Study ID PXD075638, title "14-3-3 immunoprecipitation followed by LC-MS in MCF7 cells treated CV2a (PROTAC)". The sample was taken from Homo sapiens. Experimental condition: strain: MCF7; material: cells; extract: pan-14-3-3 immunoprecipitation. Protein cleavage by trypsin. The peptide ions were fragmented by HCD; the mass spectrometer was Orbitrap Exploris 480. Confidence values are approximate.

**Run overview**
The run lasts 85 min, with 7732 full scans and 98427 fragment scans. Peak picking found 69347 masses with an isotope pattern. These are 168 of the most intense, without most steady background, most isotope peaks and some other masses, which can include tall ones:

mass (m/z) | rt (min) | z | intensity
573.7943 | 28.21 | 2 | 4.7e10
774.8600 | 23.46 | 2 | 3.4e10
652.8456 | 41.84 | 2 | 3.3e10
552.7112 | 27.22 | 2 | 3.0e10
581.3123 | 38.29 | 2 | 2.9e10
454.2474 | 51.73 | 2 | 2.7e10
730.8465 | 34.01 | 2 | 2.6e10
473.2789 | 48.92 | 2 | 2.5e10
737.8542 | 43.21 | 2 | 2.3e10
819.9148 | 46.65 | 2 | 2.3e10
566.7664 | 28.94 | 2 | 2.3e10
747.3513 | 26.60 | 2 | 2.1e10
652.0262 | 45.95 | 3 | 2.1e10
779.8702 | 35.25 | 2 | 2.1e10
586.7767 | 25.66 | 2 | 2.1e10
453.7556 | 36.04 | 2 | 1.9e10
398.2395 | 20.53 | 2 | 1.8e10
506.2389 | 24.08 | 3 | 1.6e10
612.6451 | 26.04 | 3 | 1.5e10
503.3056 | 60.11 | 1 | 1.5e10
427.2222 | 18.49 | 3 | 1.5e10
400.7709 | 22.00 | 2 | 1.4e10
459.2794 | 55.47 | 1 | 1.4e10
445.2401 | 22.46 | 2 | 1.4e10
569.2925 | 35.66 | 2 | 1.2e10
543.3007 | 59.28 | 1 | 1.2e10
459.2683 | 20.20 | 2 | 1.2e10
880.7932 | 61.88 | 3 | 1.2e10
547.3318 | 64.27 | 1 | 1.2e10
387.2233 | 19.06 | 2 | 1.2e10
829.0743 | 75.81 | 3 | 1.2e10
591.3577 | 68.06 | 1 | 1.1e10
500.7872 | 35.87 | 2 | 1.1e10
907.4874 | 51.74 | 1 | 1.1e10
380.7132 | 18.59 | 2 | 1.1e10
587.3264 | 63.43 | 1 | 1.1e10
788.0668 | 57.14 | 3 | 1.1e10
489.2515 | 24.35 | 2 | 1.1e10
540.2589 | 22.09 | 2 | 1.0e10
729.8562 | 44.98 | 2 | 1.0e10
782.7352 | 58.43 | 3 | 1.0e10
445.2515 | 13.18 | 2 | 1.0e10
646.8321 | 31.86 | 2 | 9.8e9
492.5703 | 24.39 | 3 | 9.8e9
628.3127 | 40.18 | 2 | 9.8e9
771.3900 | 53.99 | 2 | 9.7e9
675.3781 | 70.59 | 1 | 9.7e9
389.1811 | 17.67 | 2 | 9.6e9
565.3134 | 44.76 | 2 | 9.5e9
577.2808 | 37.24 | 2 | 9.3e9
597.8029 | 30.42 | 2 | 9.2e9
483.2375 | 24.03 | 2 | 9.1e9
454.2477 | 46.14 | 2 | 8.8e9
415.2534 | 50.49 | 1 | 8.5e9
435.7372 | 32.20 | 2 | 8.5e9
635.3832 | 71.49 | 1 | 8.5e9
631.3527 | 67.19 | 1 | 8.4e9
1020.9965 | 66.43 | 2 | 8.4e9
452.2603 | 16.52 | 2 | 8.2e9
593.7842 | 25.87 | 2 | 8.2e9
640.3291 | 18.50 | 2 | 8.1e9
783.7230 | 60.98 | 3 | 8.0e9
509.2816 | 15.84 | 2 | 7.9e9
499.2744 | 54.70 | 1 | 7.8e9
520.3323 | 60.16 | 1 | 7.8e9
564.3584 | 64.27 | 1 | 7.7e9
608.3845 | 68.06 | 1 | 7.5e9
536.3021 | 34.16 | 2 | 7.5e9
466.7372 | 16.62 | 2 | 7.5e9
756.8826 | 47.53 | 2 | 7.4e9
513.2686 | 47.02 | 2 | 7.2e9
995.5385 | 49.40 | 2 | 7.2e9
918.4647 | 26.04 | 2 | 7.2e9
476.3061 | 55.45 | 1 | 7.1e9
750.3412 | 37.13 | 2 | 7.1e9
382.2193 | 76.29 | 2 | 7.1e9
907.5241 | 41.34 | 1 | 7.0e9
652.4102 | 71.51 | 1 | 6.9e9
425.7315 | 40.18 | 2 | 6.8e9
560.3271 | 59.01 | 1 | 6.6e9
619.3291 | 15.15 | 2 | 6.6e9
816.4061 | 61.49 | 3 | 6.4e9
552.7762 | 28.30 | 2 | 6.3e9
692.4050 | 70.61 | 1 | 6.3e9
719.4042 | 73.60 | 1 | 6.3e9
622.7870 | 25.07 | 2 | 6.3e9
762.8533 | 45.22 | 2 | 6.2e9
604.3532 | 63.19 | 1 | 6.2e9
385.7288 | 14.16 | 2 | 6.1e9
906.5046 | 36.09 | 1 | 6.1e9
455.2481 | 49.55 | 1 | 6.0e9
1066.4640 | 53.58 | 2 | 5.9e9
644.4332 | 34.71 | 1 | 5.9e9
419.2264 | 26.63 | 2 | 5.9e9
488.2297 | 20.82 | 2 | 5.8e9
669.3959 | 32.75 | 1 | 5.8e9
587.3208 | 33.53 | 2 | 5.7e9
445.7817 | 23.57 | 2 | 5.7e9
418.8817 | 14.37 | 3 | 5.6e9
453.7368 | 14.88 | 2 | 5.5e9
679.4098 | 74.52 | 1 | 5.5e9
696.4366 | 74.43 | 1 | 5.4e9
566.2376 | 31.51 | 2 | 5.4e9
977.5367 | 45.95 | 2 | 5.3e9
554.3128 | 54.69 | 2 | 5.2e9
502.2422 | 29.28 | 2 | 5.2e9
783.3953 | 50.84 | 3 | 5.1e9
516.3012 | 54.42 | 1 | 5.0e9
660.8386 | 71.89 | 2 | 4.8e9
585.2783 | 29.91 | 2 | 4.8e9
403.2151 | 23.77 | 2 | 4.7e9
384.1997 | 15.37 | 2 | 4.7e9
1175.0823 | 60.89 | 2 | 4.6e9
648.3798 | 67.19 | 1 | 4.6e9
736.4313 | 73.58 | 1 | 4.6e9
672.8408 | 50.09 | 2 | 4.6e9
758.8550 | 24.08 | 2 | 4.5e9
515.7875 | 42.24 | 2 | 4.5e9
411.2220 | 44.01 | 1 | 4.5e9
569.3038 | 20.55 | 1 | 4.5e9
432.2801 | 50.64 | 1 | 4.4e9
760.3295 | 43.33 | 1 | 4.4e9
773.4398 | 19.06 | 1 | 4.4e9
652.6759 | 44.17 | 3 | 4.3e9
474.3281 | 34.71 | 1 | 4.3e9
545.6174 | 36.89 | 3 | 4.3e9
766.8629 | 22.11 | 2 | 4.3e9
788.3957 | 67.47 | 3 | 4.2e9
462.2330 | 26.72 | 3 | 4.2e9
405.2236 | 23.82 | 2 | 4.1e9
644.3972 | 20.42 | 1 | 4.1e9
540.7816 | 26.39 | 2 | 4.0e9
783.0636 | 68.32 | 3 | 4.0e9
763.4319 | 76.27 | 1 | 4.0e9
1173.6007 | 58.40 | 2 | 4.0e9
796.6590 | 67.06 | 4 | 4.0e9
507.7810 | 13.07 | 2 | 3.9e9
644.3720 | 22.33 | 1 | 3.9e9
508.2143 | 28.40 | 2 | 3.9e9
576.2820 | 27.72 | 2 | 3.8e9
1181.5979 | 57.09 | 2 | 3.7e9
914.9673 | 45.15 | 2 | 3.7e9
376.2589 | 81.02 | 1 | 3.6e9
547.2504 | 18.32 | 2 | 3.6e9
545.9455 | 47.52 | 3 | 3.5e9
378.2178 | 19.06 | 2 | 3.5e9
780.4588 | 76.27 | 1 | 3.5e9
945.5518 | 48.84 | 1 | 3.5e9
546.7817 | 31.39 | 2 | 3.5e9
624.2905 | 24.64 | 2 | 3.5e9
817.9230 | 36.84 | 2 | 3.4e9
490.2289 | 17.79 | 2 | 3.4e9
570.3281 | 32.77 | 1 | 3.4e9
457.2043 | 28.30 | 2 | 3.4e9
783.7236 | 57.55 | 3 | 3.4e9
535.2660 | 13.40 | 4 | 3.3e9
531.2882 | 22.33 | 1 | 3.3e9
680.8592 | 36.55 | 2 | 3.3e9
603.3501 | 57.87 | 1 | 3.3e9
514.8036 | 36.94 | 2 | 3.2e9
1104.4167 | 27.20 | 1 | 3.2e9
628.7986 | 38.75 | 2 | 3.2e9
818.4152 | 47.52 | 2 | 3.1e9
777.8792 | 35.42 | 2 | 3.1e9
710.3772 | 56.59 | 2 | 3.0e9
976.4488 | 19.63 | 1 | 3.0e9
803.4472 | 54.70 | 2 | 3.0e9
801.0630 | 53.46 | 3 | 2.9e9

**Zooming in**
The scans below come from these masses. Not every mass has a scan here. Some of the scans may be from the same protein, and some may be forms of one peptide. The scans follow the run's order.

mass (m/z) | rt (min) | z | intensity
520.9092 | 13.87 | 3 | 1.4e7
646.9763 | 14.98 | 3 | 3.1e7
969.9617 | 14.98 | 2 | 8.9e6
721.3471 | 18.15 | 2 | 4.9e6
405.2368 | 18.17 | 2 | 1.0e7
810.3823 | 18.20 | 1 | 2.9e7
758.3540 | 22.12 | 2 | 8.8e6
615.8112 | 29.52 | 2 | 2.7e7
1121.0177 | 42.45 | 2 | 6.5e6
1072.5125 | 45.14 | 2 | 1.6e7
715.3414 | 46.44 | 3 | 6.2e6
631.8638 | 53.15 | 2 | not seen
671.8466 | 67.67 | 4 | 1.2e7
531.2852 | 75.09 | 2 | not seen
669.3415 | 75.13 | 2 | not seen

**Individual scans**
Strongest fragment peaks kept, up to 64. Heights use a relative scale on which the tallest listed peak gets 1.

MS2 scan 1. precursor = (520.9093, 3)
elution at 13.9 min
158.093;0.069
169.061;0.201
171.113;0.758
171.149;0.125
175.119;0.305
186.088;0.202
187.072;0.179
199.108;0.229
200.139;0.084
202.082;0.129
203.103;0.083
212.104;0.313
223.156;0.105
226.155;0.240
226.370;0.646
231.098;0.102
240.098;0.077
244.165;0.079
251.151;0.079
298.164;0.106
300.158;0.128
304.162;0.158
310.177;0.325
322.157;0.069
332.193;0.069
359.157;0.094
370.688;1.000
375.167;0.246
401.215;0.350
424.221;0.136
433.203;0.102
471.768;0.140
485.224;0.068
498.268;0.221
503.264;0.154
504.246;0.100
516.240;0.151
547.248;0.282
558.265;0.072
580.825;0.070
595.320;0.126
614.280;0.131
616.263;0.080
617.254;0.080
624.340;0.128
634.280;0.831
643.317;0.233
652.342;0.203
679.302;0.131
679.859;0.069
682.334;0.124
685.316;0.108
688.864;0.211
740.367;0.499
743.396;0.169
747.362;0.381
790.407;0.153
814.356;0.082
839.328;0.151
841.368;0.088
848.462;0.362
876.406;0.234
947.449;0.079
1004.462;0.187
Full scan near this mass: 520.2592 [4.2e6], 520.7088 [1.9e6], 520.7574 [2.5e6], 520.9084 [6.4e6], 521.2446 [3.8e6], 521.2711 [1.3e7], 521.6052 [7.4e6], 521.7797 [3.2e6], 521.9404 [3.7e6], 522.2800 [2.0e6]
Peak assignments:
| m/z | ion |
|---|---|
| 175.119 | y1 +R |
| 304.162 | y2 +E |
| 433.203 | y3 +E |
| 547.248 | y4 +N |
| 634.280 | y5 +S |
| 747.362 | y6 +L |
| 876.406 | y7 +E |
| 947.449 | y8 +A |
| 1004.462 | y9 +G |
| 199.108 | b2 +(fo)-AV |
| 300.158 | b3 +T |
| 614.280 | b6 +EQG |
| 685.316 | b7 +A |
| 814.356 | b8 +E |
| 158.093 | y1-17 |
| 616.263 | y5-18 |
| 617.254 | y5-17 |
| 171.113 | a2 |
| 359.157 | int. TEQ |
Proposed peptide: (fo)-AVTEQGAELSNEER (55%); AVT(fo)EQGAELSNEER (35%)

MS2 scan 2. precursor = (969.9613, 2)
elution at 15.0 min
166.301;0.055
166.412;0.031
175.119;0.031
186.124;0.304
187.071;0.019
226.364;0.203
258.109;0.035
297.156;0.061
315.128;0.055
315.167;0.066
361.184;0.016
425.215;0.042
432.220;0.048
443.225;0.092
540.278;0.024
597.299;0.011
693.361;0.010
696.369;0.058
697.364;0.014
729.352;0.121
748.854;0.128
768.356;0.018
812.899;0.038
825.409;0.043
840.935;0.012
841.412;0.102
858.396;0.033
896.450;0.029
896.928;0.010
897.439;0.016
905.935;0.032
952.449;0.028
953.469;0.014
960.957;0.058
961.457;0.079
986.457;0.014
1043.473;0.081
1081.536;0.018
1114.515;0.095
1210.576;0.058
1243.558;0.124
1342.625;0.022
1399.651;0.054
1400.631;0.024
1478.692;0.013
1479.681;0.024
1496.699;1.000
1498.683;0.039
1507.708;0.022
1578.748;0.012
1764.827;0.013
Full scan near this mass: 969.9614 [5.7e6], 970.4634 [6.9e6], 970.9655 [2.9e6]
Peak assignments:
| m/z | ion |
|---|---|
| 175.119 | y1 +R |
| 361.184 | y3 +GE |
| 432.220 | y4 +A |
| 729.352 | y7 +PAE |
| 858.396 | y8 +E |
| 986.457 | y9 +Q |
| 1043.473 | y10 +G |
| 1114.515 | y11 +A |
| 1243.558 | y12 +E |
| 1342.625 | y13 +V |
| 1399.651 | y14 +G |
| 1496.699 | y15 +P |
| 748.854 | y15^2 |
| 812.899 | y16^2 +K |
| 841.412 | y17^2 +G |
| 905.935 | y18^2 +E |
| 258.109 | b3 +GAE |
| 315.128 | b4 +G |
| 443.225 | b5 +K |
| 540.278 | b6 +P |
| 597.299 | b7 +G |
| 696.369 | b8 +V |
| 825.409 | b9 +E |
| 896.450 | b10 +A |
| 953.469 | b11 +G |
| 1081.536 | b12 +Q |
| 1210.576 | b13 +E |
| 1507.708 | b16 +PAE |
| 1578.748 | b17 +A |
| 1478.692 | y15-18 |
| 1479.681 | y15-17 |
| 896.928 | y18-18^2 |
| 425.215 | b5-18 |
| 960.957 | p-18^2 |
| 961.457 | p-17^2 |
| 186.124 | int. GK |
| 187.071 | int. EG |
| 297.156 | int. EGK-18 |
| 315.167 | int. EGK |
Proposed peptide: GAEGKPGVEAGQEPAEAGER (99%)

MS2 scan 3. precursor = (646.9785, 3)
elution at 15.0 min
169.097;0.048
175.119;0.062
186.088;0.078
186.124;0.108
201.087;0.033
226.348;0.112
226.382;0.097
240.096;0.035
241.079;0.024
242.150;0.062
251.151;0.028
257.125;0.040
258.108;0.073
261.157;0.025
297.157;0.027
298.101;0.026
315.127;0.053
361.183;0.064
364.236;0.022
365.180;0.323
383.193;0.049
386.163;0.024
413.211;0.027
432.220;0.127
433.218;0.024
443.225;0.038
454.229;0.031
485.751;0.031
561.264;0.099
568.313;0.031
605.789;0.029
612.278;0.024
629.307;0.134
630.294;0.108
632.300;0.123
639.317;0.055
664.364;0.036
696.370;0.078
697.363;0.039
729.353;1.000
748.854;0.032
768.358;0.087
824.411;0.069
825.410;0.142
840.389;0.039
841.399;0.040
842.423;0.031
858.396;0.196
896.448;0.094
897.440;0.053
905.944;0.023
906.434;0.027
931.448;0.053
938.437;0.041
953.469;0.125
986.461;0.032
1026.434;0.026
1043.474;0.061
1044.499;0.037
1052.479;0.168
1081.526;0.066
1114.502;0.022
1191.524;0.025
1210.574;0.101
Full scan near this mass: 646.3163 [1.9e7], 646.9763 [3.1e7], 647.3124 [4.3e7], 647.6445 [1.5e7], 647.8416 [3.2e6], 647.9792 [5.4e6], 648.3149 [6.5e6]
Same neutral mass as scan 2, in a different charge state and at about the same time. The peaks in common include scan 2's y3, y4, y7, y8, y9, y10, y11 and y15^2.
Peak assignments:
| m/z | ion |
|---|---|
| 175.119 | y1 +R |
| 361.183 | y3 +GE |
| 432.220 | y4 +A |
| 561.264 | y5 +E |
| 632.300 | y6 +A |
| 729.353 | y7 +P |
| 365.180 | y7^2 |
| 858.396 | y8 +E |
| 986.461 | y9 +Q |
| 1043.474 | y10 +G |
| 1114.502 | y11 +A |
| 748.854 | y15^2 |
| 258.108 | b3 +GAE |
| 315.127 | b4 +G |
| 443.225 | b5 +K |
| 696.370 | b8 +PGV |
| 825.410 | b9 +E |
| 413.211 | b9^2 |
| 896.448 | b10 +A |
| 953.469 | b11 +G |
| 1081.526 | b12 +Q |
| 1210.574 | b13 +E |
| 605.789 | b13^2 |
| 840.389 | y8-18 |
| 240.096 | b3-18 |
| 169.097 | int. PA |
| 186.088 | int. GQ |
| 186.124 | int. GK |
| 201.087 | int. AE |
| 257.125 | int. AGQ |
| 383.193 | int. PGVE |
| 454.229 | int. PGVEA |
| 841.399 | y8-18 13C |
Proposed peptide: GAEGKPGVEAGQEPAEAGER (99%)

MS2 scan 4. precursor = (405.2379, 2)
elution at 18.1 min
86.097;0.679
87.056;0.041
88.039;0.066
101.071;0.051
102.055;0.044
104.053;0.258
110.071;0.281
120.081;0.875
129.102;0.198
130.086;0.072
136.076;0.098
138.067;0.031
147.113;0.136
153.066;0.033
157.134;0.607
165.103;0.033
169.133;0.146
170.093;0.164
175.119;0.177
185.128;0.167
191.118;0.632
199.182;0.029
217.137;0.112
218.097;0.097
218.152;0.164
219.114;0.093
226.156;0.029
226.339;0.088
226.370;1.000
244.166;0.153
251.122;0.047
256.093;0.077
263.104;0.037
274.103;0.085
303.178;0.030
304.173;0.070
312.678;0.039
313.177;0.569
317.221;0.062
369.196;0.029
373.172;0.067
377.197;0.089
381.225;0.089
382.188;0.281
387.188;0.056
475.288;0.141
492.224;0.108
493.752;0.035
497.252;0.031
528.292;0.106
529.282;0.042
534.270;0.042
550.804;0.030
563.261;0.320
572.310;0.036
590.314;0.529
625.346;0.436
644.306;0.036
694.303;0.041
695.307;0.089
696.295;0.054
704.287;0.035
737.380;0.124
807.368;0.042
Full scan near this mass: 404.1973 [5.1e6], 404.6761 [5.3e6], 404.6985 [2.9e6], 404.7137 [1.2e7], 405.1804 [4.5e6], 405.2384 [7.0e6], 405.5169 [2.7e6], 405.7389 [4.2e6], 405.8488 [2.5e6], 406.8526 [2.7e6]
Peak assignments:
| m/z | ion |
|---|---|
| 147.113 | y1 +K |
| 244.166 | y2 +P |
| 381.225 | y3 +H |
| 528.292 | y4 +F |
| 625.346 | y5 +P |
| 313.177 | y5^2 |
| 185.128 | b2 +AL |
| 129.102 | y1-18 |
| 130.086 | y1-17 |
| 226.156 | y2-18 |
| 157.134 | a2 |
| 382.188 | int. PFH |
| 86.097 | imm L/I |
| 110.071 | imm H |
| 120.081 | imm F |
Proposed peptide: ALPFHPK (98%)
Probable second peptide in the scan: AFDSAVAK/2 at m/z 404.71, with y2 218.152, b2 219.114, y3 317.221, y5 475.288, y6 590.314, y7 737.380

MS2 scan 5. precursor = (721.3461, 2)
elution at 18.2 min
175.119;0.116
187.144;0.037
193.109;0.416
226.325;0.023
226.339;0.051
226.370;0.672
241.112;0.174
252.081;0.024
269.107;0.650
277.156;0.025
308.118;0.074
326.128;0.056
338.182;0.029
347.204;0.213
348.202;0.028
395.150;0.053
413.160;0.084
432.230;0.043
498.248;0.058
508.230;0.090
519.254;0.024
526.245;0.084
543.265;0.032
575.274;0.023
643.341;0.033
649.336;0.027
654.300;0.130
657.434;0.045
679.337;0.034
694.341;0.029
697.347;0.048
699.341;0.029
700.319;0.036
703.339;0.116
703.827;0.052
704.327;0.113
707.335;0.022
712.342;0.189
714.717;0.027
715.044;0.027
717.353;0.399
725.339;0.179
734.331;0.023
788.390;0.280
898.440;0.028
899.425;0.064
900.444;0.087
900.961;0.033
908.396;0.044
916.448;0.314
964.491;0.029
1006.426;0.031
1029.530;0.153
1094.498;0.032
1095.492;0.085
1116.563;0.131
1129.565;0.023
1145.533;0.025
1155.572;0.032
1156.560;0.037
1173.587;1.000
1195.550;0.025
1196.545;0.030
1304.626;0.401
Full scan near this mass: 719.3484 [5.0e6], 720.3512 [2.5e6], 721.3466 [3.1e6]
Peak assignments:
| m/z | ion |
|---|---|
| 175.119 | y1 +R |
| 347.204 | y3 +TA |
| 519.254 | y5 +GD |
| 717.353 | y7 +PT |
| 788.390 | y8 +A |
| 916.448 | y9 +Q |
| 1029.530 | y10 +I |
| 1116.563 | y11 +S |
| 1173.587 | y12 +G |
| 1304.626 | y13 +M |
| 269.107 | b2 +HM |
| 326.128 | b3 +G |
| 413.160 | b4 +S |
| 526.245 | b5 +I |
| 654.300 | b6 +Q |
| 725.339 | b7 +A |
| 1095.492 | b11 |
| 1196.545 | b12 +T |
| 699.341 | y7-18 |
| 898.440 | y9-18 |
| 899.425 | y9-17 |
| 1155.572 | y12-18 |
| 1156.560 | y12-17 |
| 308.118 | b3-18 |
| 395.150 | b4-18 |
| 508.230 | b5-18 |
| 707.335 | b7-18 |
| 241.112 | a2 |
| 498.248 | a5 |
| 697.347 | a7 |
| 712.342 | p-18^2 |
Proposed peptide: HMGSIQAPTGDTAR (99%)

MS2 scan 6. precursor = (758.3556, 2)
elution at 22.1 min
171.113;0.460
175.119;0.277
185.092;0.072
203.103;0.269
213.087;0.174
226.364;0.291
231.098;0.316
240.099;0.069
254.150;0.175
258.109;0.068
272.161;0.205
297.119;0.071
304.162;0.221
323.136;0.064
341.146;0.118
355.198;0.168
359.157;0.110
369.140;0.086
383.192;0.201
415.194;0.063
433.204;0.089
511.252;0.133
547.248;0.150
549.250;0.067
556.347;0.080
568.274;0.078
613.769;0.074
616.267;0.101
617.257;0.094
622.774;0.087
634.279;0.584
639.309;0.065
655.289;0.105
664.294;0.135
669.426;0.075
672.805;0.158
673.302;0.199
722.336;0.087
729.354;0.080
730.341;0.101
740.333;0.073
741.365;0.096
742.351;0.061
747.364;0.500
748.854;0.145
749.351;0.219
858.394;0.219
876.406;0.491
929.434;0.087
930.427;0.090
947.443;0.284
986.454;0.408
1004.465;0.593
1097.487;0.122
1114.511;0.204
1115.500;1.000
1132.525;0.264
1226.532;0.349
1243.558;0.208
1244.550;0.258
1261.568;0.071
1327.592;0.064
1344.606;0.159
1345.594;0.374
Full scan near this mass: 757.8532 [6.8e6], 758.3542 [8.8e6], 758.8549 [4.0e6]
Peak assignments:
| m/z | ion |
|---|---|
| 175.119 | y1 +R |
| 304.162 | y2 +E |
| 433.204 | y3 +E |
| 547.248 | y4 +N |
| 634.279 | y5 +S |
| 747.364 | y6 +L |
| 876.406 | y7 +E |
| 947.443 | y8 +A |
| 1004.465 | y9 +G |
| 1115.500 | y10 +Q(-nh3) |
| 1244.550 | y11 +E |
| 622.774 | y11^2 |
| 1345.594 | y12 +T |
| 673.302 | y12^2 |
| 171.113 | b2 +AV |
| 272.161 | b3 +T |
| 415.194 | y3-18 |
| 616.267 | y5-18 |
| 617.257 | y5-17 |
| 729.354 | y6-18 |
| 730.341 | y6-17 |
| 858.394 | y7-18 |
| 929.434 | y8-18 |
| 986.454 | y9-18 |
| 1097.487 | y10-18 |
| 549.250 | y10-18^2 |
| 1226.532 | y11-18 |
| 613.769 | y11-18^2 |
| 664.294 | y12-18^2 |
| 254.150 | b3-18 |
| 383.192 | b4-18 |
| 749.351 | p-18^2 |
| 203.103 | int. TE-28 |
| 213.087 | int. TE-18 |
| 231.098 | int. TE |
| 240.099 | int. Q(-nh3)GA |
| 258.109 | int. GAE |
| 369.140 | int. EQ(-nh3)GA |
Proposed peptide: AVTEQ(-nh3)GAELSNEER (40%)

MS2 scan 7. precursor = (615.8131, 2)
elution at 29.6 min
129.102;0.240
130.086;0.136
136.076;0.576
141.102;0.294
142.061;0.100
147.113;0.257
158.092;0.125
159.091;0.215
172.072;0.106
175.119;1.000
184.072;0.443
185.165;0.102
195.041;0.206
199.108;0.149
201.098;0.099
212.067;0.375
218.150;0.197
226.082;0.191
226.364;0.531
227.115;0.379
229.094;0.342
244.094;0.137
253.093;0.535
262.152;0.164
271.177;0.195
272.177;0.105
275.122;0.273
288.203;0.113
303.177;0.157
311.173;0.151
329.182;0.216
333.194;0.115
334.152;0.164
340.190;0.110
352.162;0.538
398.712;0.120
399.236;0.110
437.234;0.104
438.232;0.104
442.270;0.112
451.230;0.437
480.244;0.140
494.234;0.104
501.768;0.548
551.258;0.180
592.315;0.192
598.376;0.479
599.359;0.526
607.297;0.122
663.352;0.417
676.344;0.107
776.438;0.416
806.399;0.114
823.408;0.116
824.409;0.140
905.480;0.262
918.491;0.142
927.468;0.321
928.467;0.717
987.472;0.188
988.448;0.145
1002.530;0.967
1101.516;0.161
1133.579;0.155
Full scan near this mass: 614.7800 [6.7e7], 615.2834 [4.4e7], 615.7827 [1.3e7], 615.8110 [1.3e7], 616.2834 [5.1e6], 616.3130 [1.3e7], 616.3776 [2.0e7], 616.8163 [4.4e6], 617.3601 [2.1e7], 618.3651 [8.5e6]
Peak assignments:
| m/z | ion |
|---|---|
| 147.113 | y1 +K |
| 218.150 | y2 +A |
| 592.315 | y5 +C(cam)TL |
| 663.352 | y6 +A |
| 776.438 | y7 +L |
| 905.480 | y8 +E |
| 1002.530 | y9 +P |
| 501.768 | y9^2 |
| 229.094 | b2 +NN |
| 129.102 | y1-18 |
| 130.086 | y1-17 |
| 212.067 | b2-17 |
| 201.098 | a2 |
| 607.297 | p-17^2 |
| 340.190 | int. PEL |
Proposed peptide: NNPELAC(cam)TLAK (99%)

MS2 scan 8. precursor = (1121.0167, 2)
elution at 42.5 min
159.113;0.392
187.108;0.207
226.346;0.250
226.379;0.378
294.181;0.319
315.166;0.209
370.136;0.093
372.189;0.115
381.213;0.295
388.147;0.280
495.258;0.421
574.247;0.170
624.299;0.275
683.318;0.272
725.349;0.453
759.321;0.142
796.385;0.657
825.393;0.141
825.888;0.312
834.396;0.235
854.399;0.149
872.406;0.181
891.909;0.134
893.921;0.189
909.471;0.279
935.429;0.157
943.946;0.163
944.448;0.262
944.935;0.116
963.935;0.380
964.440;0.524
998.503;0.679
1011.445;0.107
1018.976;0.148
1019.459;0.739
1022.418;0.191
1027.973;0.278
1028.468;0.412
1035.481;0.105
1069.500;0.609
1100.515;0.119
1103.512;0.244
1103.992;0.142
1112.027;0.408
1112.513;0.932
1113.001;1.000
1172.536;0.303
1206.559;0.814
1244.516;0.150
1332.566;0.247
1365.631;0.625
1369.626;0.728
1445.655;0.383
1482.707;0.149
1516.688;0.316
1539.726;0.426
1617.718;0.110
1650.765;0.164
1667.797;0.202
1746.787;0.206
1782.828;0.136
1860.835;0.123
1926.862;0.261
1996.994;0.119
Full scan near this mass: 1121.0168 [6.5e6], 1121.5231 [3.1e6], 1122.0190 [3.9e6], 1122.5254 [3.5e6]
Peak assignments:
| m/z | ion |
|---|---|
| 294.181 | y2 +FK |
| 381.213 | y3 +S |
| 495.258 | y4 +N |
| 624.299 | y5 +E |
| 725.349 | y6 +T |
| 796.385 | y7 +A |
| 909.471 | y8 +I |
| 1069.500 | y9 +C(cam) |
| 1206.559 | y10 +H |
| 1369.626 | y11 +Y |
| 1482.707 | y12 +L |
| 1539.726 | y13 +G |
| 1667.797 | y14 +Q |
| 834.396 | y14^2 |
| 1782.828 | y15 +D |
| 891.909 | y15^2 |
| 935.429 | y16^2 +S |
| 1926.862 | y17 +G |
| 963.935 | y17^2 |
| 1027.973 | y18^2 +Q |
| 187.108 | b2 +SV |
| 315.166 | b3 +Q |
| 372.189 | b4 +G |
| 574.247 | b6 +SD |
| 759.321 | b8 +QG |
| 872.406 | b9 +L |
| 1035.481 | b10 +Y |
| 1172.536 | b11 +H |
| 1332.566 | b12 +C(cam) |
| 1445.655 | b13 +I |
| 1516.688 | b14 +A |
| 1746.787 | b16 +TE |
| 1860.835 | b17 +N |
| 1650.765 | y14-17 |
| 825.393 | y14-18^2 |
| 825.888 | y14-17^2 |
| 1019.459 | y18-17^2 |
| 854.399 | b9-18 |
| 159.113 | a2 |
| 1112.513 | p-17^2 |
| 388.147 | int. QGSD |
| 964.440 | y17^2 13C |
| 1028.468 | y18^2 13C |
Proposed peptide: SVQGSDQGLYHC(cam)IATENSFK (99%)

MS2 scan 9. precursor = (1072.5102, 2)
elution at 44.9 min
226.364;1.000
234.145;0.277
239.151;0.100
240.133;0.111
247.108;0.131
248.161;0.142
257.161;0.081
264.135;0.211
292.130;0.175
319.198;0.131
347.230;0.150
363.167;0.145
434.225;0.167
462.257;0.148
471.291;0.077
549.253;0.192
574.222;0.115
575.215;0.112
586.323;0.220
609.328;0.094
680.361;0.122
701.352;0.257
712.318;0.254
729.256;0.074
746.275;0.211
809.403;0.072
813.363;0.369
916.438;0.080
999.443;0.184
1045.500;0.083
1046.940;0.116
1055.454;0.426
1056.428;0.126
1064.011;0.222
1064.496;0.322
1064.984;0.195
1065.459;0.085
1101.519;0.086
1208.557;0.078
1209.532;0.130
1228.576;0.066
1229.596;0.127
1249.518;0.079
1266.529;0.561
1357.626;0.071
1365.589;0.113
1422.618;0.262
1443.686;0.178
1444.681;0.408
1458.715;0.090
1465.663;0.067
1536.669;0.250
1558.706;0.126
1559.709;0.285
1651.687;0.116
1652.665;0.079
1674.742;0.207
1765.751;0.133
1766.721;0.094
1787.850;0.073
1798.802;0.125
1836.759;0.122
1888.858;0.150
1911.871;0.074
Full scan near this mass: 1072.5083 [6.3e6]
Peak assignments:
| m/z | ion |
|---|---|
| 234.145 | y2 +SK |
| 347.230 | y3 +I |
| 462.257 | y4 +D |
| 609.328 | y5 +F |
| 680.361 | y6 +A |
| 809.403 | y7 +E |
| 1228.576 | y11 |
| 1443.686 | y13 +SQ |
| 1558.706 | y14 +N(deam) |
| 257.161 | b2 +KQ |
| 471.291 | b4 +TI |
| 586.323 | b5 +D |
| 701.352 | b6 +N(deam) |
| 916.438 | b8 +SQ |
| 999.443 | b18^2 |
| 239.151 | b2-18 |
| 240.133 | b2-17 |
| 1064.011 | p-17^2 |
| 292.130 | int. GAY |
| 363.167 | int. AYQ |
Proposed peptide: KQTIDN(deam)SQGAYQEAFDISK (90%); KQTIDNSQ(deam)GAYQEAFDISK (5%)

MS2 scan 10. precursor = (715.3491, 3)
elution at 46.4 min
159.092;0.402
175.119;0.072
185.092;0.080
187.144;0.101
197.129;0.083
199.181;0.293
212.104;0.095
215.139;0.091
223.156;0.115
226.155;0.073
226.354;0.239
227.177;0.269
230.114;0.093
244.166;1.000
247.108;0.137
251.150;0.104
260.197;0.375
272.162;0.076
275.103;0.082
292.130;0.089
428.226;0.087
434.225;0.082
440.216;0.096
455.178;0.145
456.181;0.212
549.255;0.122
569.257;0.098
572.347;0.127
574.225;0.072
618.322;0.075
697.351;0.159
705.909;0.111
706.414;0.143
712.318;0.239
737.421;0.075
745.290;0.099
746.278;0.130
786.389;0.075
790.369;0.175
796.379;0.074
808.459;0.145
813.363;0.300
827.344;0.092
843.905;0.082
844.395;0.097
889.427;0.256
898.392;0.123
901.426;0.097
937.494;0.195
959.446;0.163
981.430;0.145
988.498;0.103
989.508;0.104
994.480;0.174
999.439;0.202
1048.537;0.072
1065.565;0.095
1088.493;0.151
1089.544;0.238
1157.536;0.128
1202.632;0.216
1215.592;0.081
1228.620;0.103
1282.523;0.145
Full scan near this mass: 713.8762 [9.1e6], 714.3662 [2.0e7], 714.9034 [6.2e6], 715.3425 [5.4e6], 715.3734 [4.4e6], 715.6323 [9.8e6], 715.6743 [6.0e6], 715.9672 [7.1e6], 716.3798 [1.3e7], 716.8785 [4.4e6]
Peak assignments:
| m/z | ion |
|---|---|
| 737.421 | y6 |
| 808.459 | y7 +A |
| 937.494 | y8 +E |
| 1065.565 | y9 +Q |
| 1228.620 | y10 +Y |
| 786.389 | y14^2 |
| 230.114 | b2 +QT |
| 844.395 | b8 |
| 572.347 | y5-18 |
| 1048.537 | y9-17 |
| 212.104 | b2-18 |
| 440.216 | b4-18 |
| 827.344 | b8-17 |
| 898.392 | b9-17 |
Proposed peptide: QTIDNSQGAYQEAFDISKK with an M+1 precursor (50%); QTIDN(deam)SQGAYQEAFDISKK (40%)

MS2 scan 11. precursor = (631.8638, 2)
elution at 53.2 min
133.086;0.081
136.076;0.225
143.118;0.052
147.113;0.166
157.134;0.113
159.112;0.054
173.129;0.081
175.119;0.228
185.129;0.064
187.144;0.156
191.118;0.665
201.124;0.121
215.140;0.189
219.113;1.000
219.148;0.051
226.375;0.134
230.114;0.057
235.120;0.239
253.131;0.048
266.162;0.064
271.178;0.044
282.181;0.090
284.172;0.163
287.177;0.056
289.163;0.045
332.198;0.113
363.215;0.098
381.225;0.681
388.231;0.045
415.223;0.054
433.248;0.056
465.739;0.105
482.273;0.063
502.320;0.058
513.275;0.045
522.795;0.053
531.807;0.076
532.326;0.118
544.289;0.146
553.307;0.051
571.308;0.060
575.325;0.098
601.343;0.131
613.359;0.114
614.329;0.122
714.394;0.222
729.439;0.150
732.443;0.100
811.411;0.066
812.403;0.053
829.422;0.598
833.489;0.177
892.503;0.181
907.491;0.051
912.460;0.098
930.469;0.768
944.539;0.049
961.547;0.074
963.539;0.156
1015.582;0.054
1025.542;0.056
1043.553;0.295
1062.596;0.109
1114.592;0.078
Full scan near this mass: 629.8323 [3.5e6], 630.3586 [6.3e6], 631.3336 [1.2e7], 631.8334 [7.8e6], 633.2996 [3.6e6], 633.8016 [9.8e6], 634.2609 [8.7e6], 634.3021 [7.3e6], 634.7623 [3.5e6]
Peak assignments:
| m/z | ion |
|---|---|
| 175.119 | y1 +R |
| 289.163 | y3 +GG |
| 388.231 | y4 +V |
| 601.343 | y6 +NV |
| 729.439 | y7 +K |
| 892.503 | y8 +Y |
| 963.539 | y9 +A |
| 482.273 | y9^2 |
| 531.807 | y10^2 +V |
| 575.325 | y11^2 +S |
| 201.124 | b2 +LS |
| 282.181 | b3-18 |
| 173.129 | a2 |
| 136.076 | imm Y |
Proposed peptide: LSVAYKNVVGGR (99%)

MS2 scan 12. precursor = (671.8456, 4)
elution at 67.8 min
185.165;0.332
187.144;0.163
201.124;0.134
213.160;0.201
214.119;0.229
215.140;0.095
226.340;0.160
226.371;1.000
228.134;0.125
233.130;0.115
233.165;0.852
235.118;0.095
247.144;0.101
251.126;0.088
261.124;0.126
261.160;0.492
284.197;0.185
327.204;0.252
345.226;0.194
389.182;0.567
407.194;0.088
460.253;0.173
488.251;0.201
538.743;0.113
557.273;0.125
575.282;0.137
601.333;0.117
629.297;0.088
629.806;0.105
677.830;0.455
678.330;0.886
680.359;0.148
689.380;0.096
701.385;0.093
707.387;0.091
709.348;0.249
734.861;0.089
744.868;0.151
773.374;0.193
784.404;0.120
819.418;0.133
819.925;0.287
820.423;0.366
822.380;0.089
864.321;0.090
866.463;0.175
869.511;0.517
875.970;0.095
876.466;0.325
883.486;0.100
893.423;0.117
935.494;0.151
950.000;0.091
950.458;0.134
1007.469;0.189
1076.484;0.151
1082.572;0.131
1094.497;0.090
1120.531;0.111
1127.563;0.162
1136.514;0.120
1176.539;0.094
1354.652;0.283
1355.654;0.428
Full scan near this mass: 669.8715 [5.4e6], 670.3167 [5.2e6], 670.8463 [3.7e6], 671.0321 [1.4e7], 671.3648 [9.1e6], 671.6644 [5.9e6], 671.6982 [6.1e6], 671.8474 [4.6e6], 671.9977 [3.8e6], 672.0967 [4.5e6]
Peak assignments:
| m/z | ion |
|---|---|
| 950.458 | y7 |
| 1007.469 | y8 +G |
| 1136.514 | y9 +E |
| 709.348 | y12^2 +PAL |
| 744.868 | y13^2 +A |
| 707.387 | b8 |
| 935.494 | b10 +VE |
| 1082.572 | b11 +F |
| 689.380 | b8-18 |
Proposed peptide: AGHVGVVSVEFIAPALEGTYTSHWR with an M+1 precursor (90%)

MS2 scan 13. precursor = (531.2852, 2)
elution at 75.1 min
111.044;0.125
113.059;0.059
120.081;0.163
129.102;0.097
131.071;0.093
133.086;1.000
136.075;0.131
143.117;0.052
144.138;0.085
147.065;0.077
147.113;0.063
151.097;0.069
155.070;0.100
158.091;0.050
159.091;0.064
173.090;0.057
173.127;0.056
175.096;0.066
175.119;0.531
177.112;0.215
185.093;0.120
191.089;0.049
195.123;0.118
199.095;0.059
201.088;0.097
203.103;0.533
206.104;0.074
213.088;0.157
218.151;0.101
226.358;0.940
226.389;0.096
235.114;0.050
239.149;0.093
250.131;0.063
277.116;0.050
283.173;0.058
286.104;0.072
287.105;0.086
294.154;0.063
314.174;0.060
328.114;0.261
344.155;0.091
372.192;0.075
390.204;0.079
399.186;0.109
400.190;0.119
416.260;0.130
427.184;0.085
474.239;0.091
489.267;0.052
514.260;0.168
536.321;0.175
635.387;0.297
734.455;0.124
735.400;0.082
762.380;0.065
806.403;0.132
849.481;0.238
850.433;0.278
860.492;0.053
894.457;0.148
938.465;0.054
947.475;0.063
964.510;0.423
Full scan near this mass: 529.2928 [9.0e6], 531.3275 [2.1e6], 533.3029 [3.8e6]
Peak assignments:
| m/z | ion |
|---|---|
| 175.119 | y1 +R |
| 536.321 | y4 +TFI |
| 635.387 | y5 +V |
| 734.455 | y6 +V |
| 849.481 | y7 +D |
| 964.510 | y8 +D |
| 213.088 | b2 +PD |
| 328.114 | b3 +D |
| 427.184 | b4 +V |
| 158.091 | y1-17 |
| 947.475 | y8-17 |
| 474.239 | y8-17^2 |
| 185.093 | a2 |
| 399.186 | a4 |
| 120.081 | imm F |
Proposed peptide: PDDVVTFIR (99%)

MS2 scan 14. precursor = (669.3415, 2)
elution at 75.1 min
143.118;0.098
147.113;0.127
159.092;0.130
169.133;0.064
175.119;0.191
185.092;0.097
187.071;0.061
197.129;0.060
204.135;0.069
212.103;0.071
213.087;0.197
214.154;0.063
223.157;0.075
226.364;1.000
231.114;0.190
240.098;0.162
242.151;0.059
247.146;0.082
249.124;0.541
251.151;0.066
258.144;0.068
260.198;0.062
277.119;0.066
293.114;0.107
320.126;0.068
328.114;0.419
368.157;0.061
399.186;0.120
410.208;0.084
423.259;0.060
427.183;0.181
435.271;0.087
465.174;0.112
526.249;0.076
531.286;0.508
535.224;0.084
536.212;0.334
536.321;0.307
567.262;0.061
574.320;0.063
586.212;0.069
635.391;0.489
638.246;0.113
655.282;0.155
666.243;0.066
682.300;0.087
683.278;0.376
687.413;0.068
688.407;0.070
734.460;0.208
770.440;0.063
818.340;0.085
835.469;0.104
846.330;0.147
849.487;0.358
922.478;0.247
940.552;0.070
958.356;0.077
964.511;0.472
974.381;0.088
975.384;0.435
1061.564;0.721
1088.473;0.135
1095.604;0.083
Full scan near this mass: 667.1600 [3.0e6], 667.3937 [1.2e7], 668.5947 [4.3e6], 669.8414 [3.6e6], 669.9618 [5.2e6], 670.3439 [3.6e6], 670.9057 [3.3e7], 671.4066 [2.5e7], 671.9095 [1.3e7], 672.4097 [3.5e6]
Against scan 13, the neutral mass is about 276.11 Da heavier. The peaks in common include that scan's y1, y4, y5, y6, y7 and y8.
Peak assignments:
| m/z | ion |
|---|---|
| 175.119 | y1 +R |
| 435.271 | y3 +FI |
| 536.321 | y4 +T |
| 635.391 | y5 +V |
| 734.460 | y6 +V |
| 849.487 | y7 +D |
| 964.511 | y8 +D |
| 1061.564 | y9 +P |
| 531.286 | y9^2 |
| 277.119 | b2 +EF |
| 586.212 | b5-18 |
| 249.124 | a2 |
| 328.114 | int. PDD |
| 427.183 | int. PDDV |
| 526.249 | int. PDDVV |
Proposed peptide: EFPDDVVTFIR (99%)

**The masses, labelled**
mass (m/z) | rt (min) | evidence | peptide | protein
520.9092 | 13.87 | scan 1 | (fo)-AVTEQGAELSNEER (site uncertain) | YWHAQ
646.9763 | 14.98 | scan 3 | GAEGKPGVEAGQEPAEAGER | NBR1
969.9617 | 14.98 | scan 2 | GAEGKPGVEAGQEPAEAGER | NBR1
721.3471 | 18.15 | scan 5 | HMGSIQAPTGDTAR | HEATR6
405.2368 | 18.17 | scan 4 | ALPFHPK | SEMA3C
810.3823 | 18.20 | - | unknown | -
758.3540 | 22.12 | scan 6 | AVTEQ(-nh3)GAELSNEER (only a guess) | YWHAQ, if the peptide is right
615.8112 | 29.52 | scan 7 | NNPELAC(cam)TLAK | YWHAQ
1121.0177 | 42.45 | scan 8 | SVQGSDQGLYHC(cam)IATENSFK | SEMA3C
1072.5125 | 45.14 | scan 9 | KQTIDN(deam)SQGAYQEAFDISK (site uncertain) | YWHAQ
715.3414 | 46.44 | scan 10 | QTIDNSQGAYQEAFDISKK with an M+1 precursor (uncertain) | YWHAQ
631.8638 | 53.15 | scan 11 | LSVAYKNVVGGR | YWHAQ
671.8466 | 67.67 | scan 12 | AGHVGVVSVEFIAPALEGTYTSHWR with an M+1 precursor | NBR1
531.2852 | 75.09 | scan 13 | PDDVVTFIR | SEMA3C
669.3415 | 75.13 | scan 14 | EFPDDVVTFIR | SEMA3C

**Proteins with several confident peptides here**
- Scans 1, 7, 9, 10 and 11: 5 peptides of 14-3-3 protein theta (YWHAQ, P27348). These scans cover residues 28-41, 44-55, 139-158 and 183-193 of its 245 residues. Scan 6 may belong here too.
- Scans 2, 3 and 12: 2 peptides of Next to BRCA1 gene 1 protein (NBR1, Q14596). These scans cover residues 436-460 and 763-782 of its 966 residues.
- Scans 4, 8, 13 and 14: 4 peptides of Semaphorin-3C (SEMA3C, Q99985). These scans cover residues 392-402, 632-651 and 685-691 of its 751 residues.